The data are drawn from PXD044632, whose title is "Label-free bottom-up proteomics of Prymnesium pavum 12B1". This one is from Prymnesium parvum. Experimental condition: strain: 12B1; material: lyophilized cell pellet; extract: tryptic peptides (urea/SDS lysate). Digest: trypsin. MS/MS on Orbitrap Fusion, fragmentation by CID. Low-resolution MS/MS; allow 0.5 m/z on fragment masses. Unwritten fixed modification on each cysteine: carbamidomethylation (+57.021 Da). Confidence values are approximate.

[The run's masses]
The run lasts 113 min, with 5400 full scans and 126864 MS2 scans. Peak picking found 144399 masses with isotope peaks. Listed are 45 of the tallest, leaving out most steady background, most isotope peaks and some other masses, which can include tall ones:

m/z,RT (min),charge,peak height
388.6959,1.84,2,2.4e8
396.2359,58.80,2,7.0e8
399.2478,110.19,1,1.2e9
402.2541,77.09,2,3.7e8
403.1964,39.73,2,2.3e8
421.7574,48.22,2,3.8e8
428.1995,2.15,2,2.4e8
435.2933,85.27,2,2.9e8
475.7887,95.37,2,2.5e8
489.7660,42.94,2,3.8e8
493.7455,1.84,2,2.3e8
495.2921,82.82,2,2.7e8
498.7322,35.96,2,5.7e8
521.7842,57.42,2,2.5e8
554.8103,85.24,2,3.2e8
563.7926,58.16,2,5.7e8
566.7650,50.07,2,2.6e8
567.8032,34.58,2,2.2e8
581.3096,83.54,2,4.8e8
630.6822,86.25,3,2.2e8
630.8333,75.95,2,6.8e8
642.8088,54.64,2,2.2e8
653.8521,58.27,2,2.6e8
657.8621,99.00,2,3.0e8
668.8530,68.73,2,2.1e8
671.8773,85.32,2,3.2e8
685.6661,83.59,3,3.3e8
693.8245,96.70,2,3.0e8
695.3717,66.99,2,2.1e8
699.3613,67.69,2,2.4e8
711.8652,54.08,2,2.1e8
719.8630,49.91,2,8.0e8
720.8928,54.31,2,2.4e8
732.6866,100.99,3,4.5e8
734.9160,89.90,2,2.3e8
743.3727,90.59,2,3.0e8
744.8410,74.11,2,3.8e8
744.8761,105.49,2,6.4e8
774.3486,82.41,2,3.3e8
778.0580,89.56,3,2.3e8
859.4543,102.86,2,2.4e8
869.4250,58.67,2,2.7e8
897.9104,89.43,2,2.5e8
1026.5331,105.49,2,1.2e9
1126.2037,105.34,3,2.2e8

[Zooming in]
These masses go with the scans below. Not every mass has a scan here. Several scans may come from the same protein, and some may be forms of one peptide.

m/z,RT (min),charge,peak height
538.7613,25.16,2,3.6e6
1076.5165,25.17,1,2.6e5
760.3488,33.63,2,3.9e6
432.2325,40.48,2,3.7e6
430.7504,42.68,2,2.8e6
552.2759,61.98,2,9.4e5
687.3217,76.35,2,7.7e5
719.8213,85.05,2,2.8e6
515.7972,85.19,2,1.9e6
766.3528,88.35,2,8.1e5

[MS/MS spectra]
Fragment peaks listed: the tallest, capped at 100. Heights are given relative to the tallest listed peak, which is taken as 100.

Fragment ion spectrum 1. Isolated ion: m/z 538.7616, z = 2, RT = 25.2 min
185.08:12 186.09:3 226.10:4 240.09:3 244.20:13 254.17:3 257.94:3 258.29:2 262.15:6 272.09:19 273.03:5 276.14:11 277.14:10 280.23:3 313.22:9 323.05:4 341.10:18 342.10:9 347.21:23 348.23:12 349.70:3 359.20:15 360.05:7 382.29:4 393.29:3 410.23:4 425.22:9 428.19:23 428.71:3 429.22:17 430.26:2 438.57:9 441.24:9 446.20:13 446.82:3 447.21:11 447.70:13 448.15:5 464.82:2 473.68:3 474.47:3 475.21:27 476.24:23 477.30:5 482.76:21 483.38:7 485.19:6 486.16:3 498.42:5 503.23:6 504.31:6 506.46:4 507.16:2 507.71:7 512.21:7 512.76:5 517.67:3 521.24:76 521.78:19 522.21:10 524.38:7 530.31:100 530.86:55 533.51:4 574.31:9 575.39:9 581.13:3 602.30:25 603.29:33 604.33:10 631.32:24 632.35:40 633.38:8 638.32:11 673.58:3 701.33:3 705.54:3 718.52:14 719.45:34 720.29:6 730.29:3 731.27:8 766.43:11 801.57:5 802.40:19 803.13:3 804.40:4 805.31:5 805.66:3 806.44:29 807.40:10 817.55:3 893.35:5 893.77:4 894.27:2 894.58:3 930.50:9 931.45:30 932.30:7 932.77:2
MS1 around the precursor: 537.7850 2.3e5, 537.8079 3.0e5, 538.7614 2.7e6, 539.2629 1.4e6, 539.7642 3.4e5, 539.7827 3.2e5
Assignments: 185.08 -> b_2; 244.20 -> a_3; 254.17 -> b_3-H2O; 272.09 -> b_3; 276.14 -> y_2; 341.10 -> b_4-H2O; 347.21 -> y_3; 359.20 -> b_4; 428.19 -> b_5-H2O; 446.20 -> b_5; 475.21 -> y_4; 485.19 -> b_6-H2O; 503.23 -> b_6; 574.31 -> y_5; 602.30 -> b_7; 631.32 -> y_6; 701.33 -> y_7-NH3; 718.52 -> y_7; 730.29 -> b_8; 930.50 -> b_10
Proposed peptides: {"[+42.0106]-AASSSGVQAEK": "99%"}
Protein: Protein kinase domain-containing protein (AB1Y20_004484, A0AB34IY78)

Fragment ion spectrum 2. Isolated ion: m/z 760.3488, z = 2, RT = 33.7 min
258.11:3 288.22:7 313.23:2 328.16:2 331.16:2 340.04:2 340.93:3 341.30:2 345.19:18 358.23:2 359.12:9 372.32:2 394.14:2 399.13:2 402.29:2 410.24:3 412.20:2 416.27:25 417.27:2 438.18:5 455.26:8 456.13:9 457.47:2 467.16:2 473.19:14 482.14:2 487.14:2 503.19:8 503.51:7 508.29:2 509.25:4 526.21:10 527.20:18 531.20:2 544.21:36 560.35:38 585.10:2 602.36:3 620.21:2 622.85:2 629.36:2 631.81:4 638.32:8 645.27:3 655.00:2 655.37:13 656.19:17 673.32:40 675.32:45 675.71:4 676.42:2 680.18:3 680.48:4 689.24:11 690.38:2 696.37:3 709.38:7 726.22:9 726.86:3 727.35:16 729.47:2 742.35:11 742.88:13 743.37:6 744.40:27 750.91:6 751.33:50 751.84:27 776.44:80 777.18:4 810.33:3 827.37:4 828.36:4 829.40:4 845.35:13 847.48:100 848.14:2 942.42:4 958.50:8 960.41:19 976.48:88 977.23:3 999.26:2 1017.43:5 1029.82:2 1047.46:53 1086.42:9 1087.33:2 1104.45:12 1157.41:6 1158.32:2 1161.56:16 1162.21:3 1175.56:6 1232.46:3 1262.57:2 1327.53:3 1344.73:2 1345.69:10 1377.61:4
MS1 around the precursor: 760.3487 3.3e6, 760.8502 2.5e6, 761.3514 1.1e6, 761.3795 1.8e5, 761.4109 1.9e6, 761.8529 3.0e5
Assignments: 258.11 -> b_3; 288.22 -> y_2; 328.16 -> y_3-NH3; 341.30 -> b_4-H2O; 345.19 -> y_3; 359.12 -> b_4; 416.27 -> y_4; 417.27 -> y_4 isotope; 455.26 -> b_5-H2O; 456.13 -> b_5-NH3; 473.19 -> b_5; 503.19 -> y_5; 526.21 -> b_6-H2O; 527.20 -> b_6-NH3; 544.21 -> b_6; 560.35 -> y_6; 631.81 -> y_13^2+; 645.27 -> a_7; 655.37 -> b_7-H2O; 656.19 -> b_7-NH3; 673.32 -> b_7; 675.32 -> y_7; 689.24 -> y_14^2+; 726.22 -> b_8-H2O; 727.35 -> b_8-NH3; 744.40 -> b_8; 751.33 -> parent-H2O^2+; 776.44 -> y_8; 827.37 -> b_9-H2O; 829.40 -> y_9-H2O; 845.35 -> b_9; 847.48 -> y_9; 942.42 -> b_10-H2O; 958.50 -> y_10-H2O; 960.41 -> b_10; 976.48 -> y_10; 1017.43 -> b_11; 1047.46 -> y_11; 1086.42 -> b_12-H2O; 1104.45 -> b_12; 1157.41 -> b_13-H2O; 1158.32 -> b_13-H2O isotope; 1161.56 -> y_12; 1175.56 -> b_13; 1232.46 -> b_14; 1327.53 -> b_15-H2O; 1345.69 -> b_15; 1377.61 -> y_14
Proposed peptides: {"AADTNAEATDGSAGLR": "99%"}
Protein: Chlorophyll synthase (AB1Y20_020379, A0AB34JWY6)

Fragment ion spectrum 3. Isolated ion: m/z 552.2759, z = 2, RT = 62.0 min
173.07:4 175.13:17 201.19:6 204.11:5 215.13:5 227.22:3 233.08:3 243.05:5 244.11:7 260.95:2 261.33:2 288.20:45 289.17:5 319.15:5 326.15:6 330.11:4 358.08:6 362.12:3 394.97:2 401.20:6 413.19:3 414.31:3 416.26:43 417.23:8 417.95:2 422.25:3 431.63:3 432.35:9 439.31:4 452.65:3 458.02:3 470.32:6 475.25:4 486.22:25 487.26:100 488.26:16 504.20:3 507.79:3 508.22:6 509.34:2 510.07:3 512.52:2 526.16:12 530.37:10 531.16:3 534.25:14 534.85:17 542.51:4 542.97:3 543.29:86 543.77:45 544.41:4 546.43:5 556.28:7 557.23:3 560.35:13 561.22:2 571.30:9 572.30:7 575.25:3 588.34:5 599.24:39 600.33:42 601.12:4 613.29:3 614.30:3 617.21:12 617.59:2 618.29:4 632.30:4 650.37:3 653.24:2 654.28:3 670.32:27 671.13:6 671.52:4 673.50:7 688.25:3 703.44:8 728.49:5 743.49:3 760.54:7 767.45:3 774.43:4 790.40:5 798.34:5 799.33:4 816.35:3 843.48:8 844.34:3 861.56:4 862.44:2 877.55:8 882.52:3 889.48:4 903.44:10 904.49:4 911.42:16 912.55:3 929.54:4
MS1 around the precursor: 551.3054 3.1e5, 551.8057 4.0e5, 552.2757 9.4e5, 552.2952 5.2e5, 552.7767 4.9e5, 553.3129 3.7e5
Assignments: 175.13 -> y_1; 233.08 -> a_2; 243.05 -> b_2-H2O; 288.20 -> y_2; 358.08 -> b_3-H2O; 416.26 -> y_3; 417.23 -> y_3 isotope; 486.22 -> b_4-H2O; 487.26 -> y_4; 488.26 -> y_4 isotope; 504.20 -> b_4; 543.29 -> parent-H2O^2+; 599.24 -> b_5-H2O; 600.33 -> y_5; 617.21 -> b_5; 670.32 -> b_6-H2O; 671.13 -> b_6-H2O isotope; 688.25 -> b_6; 728.49 -> y_6; 798.34 -> b_7-H2O; 816.35 -> b_7; 843.48 -> y_7; 844.34 -> y_7 isotope; 911.42 -> b_8-H2O; 912.55 -> b_8-H2O isotope
Proposed peptides: {"EMDQIAQLR": "99%"}
Protein: Enoyl-CoA hydratase (AB1Y20_017846, A0AB34JN84)

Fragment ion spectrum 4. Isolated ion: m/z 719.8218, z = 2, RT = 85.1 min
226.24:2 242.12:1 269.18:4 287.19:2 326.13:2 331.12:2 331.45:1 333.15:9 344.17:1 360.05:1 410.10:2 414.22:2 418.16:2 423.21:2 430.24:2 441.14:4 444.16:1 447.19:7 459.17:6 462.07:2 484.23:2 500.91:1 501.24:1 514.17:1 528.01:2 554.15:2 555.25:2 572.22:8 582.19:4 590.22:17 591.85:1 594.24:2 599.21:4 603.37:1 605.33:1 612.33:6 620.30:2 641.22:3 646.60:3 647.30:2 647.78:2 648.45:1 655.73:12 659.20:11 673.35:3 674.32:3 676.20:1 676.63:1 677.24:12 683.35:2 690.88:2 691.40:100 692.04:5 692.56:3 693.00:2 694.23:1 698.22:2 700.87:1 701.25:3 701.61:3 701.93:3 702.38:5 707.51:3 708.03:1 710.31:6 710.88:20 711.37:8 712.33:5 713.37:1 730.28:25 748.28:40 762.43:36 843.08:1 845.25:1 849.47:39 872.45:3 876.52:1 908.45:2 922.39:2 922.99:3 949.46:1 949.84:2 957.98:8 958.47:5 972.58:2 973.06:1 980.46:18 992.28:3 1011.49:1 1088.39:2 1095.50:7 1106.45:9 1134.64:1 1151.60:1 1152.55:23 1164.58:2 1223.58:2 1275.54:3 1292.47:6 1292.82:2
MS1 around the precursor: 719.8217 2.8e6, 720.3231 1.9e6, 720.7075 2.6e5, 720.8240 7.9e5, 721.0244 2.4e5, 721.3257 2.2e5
Assignments: 269.18 -> b_4-H2O; 333.15 -> y_2; 441.14 -> b_6-H2O; 447.19 -> y_3; 459.17 -> b_6; 572.22 -> b_7-H2O; 590.22 -> b_7; 594.24 -> y_4; 612.33 -> y_11^2+; 655.73 -> y_12^2+; 659.20 -> b_8-H2O; 673.35 -> y_5-H2O; 674.32 -> y_5-NH3; 677.24 -> b_8; 691.40 -> y_5; 710.88 -> parent-H2O^2+; 730.28 -> b_9-H2O; 748.28 -> b_9; 762.43 -> y_6; 849.47 -> y_7; 980.46 -> y_8; 992.28 -> b_11; 1088.39 -> b_12-H2O; 1095.50 -> y_9; 1106.45 -> b_12; 1152.55 -> y_10; 1223.58 -> y_11; 1275.54 -> b_13-NH3
Proposed peptides: {"GASAGDMSAPFNWK": "99%"}
Protein: Chlorophyll synthase (AB1Y20_020379, A0AB34JWY6)

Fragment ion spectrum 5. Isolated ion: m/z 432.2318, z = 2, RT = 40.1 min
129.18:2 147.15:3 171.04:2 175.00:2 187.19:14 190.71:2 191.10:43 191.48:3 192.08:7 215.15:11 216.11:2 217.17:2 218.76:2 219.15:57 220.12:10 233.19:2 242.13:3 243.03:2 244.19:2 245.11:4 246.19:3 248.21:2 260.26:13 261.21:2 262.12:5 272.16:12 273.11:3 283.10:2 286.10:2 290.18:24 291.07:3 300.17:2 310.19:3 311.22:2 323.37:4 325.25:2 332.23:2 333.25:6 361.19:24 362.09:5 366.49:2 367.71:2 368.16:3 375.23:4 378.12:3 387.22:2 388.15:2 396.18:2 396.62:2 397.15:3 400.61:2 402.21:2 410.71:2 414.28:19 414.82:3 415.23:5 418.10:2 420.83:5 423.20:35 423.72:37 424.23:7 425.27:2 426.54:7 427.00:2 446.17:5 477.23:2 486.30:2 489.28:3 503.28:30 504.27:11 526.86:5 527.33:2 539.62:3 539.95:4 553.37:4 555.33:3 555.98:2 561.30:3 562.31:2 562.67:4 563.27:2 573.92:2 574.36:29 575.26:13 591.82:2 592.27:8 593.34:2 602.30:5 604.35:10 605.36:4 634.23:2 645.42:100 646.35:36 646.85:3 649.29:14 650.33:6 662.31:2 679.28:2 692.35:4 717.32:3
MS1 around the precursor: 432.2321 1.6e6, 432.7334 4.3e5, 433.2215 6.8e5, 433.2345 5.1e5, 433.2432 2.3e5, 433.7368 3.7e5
Assignments: 147.15 -> y_1; 191.10 -> a_2; 219.15 -> b_2; 260.26 -> y_2; 272.16 -> b_3-H2O; 290.18 -> b_3; 361.19 -> b_4; 362.09 -> b_4 isotope; 375.23 -> y_3; 423.72 -> parent-H2O^2+; 486.30 -> y_5-NH3; 489.28 -> b_6; 503.28 -> y_5; 504.27 -> y_5 isotope; 574.36 -> y_6; 575.26 -> y_6 isotope; 604.35 -> b_7; 605.36 -> b_7 isotope; 645.42 -> y_7; 646.35 -> y_7 isotope; 717.32 -> b_8
Proposed peptides: {"AFAAGADIK": "99%"}
Protein: Enoyl-CoA hydratase (AB1Y20_017846, A0AB34JN84)

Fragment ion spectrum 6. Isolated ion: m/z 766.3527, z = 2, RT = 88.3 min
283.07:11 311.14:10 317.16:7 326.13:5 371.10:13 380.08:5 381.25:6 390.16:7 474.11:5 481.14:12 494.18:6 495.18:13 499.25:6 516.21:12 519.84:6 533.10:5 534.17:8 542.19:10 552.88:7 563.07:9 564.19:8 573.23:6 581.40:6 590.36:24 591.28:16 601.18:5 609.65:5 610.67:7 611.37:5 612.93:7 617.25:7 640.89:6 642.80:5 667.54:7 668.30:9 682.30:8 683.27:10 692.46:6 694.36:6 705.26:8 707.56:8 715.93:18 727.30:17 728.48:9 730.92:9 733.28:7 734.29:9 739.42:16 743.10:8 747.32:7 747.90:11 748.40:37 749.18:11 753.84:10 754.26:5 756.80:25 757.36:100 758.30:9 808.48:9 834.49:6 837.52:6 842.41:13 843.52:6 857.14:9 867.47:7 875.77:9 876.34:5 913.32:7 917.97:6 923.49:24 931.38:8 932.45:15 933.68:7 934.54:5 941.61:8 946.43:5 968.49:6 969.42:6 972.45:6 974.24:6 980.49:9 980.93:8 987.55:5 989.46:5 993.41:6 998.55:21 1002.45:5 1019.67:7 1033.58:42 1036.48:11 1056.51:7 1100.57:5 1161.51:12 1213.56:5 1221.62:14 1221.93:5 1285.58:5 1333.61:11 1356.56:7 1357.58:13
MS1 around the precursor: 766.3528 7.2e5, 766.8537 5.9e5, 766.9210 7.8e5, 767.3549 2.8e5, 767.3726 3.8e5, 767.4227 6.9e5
Assignments: 283.07 -> a_2; 311.14 -> b_2; 380.08 -> b_3-H2O; 481.14 -> b_4-H2O; 499.25 -> b_4; 692.46 -> y_6; 757.36 -> parent-H2O^2+; 969.42 -> b_8-H2O; 987.55 -> b_8; 1033.58 -> y_9; 1221.62 -> y_11; 1357.58 -> b_12
Proposed peptides: {"FYSTPDEFAEAVR": "95%"}
Protein: Bromo domain-containing protein (AB1Y20_020701, A0AB34JYT2)

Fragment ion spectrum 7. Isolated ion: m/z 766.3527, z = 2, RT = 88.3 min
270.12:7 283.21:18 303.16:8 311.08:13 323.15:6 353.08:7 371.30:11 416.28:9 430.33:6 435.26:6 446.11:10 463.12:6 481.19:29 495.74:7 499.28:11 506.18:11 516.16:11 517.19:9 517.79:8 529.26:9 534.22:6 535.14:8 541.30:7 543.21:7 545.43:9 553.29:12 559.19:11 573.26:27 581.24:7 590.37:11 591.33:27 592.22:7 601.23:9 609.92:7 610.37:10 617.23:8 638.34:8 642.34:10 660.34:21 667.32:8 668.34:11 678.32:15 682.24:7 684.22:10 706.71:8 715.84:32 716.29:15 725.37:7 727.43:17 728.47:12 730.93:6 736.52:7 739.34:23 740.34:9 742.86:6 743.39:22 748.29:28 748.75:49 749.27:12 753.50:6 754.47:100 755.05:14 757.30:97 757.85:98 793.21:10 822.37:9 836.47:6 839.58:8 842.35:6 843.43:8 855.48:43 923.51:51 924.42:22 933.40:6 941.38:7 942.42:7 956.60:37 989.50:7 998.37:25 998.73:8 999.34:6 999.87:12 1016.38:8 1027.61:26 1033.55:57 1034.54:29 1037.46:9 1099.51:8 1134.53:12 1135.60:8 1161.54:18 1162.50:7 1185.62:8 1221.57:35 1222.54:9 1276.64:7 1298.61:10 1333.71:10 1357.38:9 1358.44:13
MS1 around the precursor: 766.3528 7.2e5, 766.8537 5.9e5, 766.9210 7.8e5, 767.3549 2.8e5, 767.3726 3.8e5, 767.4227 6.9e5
The same precursor as scan 6 and at about the same time. The peaks in common include that scan's b_2, b_4, y_9 and y_11.
Assignments: 283.21 -> a_2; 311.08 -> b_2; 481.19 -> b_4-H2O; 499.28 -> b_4; 545.43 -> y_5; 757.30 -> parent-H2O^2+; 822.37 -> b_7-H2O; 1033.55 -> y_9; 1034.54 -> y_9 isotope; 1134.53 -> y_10; 1135.60 -> y_10 isotope; 1221.57 -> y_11; 1222.54 -> y_11 isotope
Proposed peptides: {"FYSTPDEFAEAVR": "90%"}
Protein: Bromo domain-containing protein (AB1Y20_020701, A0AB34JYT2)

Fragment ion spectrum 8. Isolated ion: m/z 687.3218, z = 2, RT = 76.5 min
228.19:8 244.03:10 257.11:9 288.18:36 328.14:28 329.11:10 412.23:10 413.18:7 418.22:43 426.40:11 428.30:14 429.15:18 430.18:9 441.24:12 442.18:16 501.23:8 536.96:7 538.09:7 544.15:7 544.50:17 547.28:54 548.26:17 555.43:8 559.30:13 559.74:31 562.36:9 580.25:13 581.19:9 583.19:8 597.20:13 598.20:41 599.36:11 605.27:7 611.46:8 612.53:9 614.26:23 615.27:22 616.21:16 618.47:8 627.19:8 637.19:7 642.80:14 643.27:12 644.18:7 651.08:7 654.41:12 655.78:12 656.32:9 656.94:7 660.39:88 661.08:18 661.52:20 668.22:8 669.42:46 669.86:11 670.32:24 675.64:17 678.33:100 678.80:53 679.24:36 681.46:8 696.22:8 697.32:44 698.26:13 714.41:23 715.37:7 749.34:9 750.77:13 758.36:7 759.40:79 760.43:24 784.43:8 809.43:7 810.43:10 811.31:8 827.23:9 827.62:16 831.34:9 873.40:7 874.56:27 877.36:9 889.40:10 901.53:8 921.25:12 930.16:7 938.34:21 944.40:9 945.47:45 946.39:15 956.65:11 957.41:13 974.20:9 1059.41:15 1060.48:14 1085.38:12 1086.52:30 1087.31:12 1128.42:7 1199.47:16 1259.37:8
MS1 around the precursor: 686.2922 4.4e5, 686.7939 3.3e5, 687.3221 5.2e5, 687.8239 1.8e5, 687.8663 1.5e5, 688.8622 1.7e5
Assignments: 244.03 -> b_3; 412.23 -> b_5-NH3; 418.22 -> y_3; 429.15 -> b_5; 547.28 -> y_4; 548.26 -> y_4 isotope; 597.20 -> b_6-H2O; 598.20 -> b_6-NH3; 599.36 -> b_6-NH3 isotope; 660.39 -> y_5; 678.33 -> parent-H2O^2+; 697.32 -> b_7-NH3; 698.26 -> b_7-NH3 isotope; 714.41 -> b_7; 715.37 -> b_7 isotope; 759.40 -> y_6; 760.43 -> y_6 isotope; 809.43 -> b_8-H2O; 810.43 -> b_8-NH3; 945.47 -> y_7; 946.39 -> y_7 isotope; 1059.41 -> y_8; 1199.47 -> b_11
Proposed peptides: {"GDAANWVLENER": "99%"}
Protein: Protein kinase domain-containing protein (AB1Y20_004484, A0AB34IY78)

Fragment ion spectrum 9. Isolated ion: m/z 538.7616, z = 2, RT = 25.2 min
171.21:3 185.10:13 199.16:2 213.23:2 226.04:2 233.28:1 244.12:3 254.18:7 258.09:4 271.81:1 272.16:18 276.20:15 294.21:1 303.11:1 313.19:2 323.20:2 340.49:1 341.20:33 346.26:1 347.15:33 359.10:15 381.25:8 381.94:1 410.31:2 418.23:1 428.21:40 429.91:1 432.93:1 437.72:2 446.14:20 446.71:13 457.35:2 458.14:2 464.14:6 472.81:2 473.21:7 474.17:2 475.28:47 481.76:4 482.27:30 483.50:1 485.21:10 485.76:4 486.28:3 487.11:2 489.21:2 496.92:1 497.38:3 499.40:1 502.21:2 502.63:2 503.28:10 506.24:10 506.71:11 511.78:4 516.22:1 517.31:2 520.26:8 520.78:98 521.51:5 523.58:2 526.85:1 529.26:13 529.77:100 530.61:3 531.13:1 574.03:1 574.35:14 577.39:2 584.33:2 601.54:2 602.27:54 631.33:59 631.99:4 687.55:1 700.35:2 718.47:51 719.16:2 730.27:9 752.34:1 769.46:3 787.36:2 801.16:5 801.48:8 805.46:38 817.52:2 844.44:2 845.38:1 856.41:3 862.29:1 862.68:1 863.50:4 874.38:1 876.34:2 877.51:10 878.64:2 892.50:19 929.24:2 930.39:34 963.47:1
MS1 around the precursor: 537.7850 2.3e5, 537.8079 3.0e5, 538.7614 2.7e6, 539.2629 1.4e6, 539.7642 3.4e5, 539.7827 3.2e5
The same precursor as scan 1 and at about the same time. Shared peaks include scan 1's b_8, b_10, y_2, y_3, y_4, y_5, y_6 and y_7.
Assignments: 185.10 -> b_2; 244.12 -> a_3; 254.18 -> b_3-H2O; 258.09 -> y_2-H2O; 272.16 -> b_3; 276.20 -> y_2; 341.20 -> b_4-H2O; 347.15 -> y_3; 359.10 -> b_4; 428.21 -> b_5-H2O; 446.14 -> b_5; 446.71 -> y_9^2+; 457.35 -> y_4-H2O; 475.28 -> y_4; 482.27 -> y_10^2+; 485.21 -> b_6-H2O; 503.28 -> b_6; 529.77 -> parent-H2O^2+; 574.35 -> y_5; 584.33 -> b_7-H2O; 602.27 -> b_7; 631.33 -> y_6; 718.47 -> y_7; 730.27 -> b_8; 801.48 -> b_9; 805.46 -> y_8; 892.50 -> y_9; 930.39 -> b_10
Proposed peptides: {"[+42.0106]-AASSSGVQAEK": "99%"}
Protein: Protein kinase domain-containing protein (AB1Y20_004484, A0AB34IY78)

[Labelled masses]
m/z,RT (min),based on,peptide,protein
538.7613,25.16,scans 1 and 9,[+42.0106]-AASSSGVQAEK,Protein kinase domain-containing protein (A0AB34IY78)
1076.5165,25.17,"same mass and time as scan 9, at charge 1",[+42.0106]-AASSSGVQAEK,Protein kinase domain-containing protein (A0AB34IY78)
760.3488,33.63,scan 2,AADTNAEATDGSAGLR,Chlorophyll synthase (A0AB34JWY6)
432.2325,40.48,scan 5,AFAAGADIK,Enoyl-CoA hydratase (A0AB34JN84)
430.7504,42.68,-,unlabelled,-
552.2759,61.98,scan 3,EMDQIAQLR,Enoyl-CoA hydratase (A0AB34JN84)
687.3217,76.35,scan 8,GDAANWVLENER,Protein kinase domain-containing protein (A0AB34IY78)
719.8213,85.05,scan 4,GASAGDMSAPFNWK,Chlorophyll synthase (A0AB34JWY6)
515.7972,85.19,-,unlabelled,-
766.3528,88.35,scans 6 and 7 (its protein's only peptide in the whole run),FYSTPDEFAEAVR,Bromo domain-containing protein (A0AB34JYT2) (rests on one peptide)

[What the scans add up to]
- Scans 1, 8 and 9: 2 peptides of Protein kinase domain-containing protein (AB1Y20_004484, A0AB34IY78). These scans cover residues 2-12 and 26-37 of its 370 residues.
- Scans 2 and 4: 2 peptides of Chlorophyll synthase (AB1Y20_020379, A0AB34JWY6). These scans cover residues 49-64 and 71-84 of its 392 residues.
- Scans 3 and 5: 2 peptides of Enoyl-CoA hydratase (AB1Y20_017846, A0AB34JN84). These scans cover residues 79-87 and 105-113 of its 321 residues.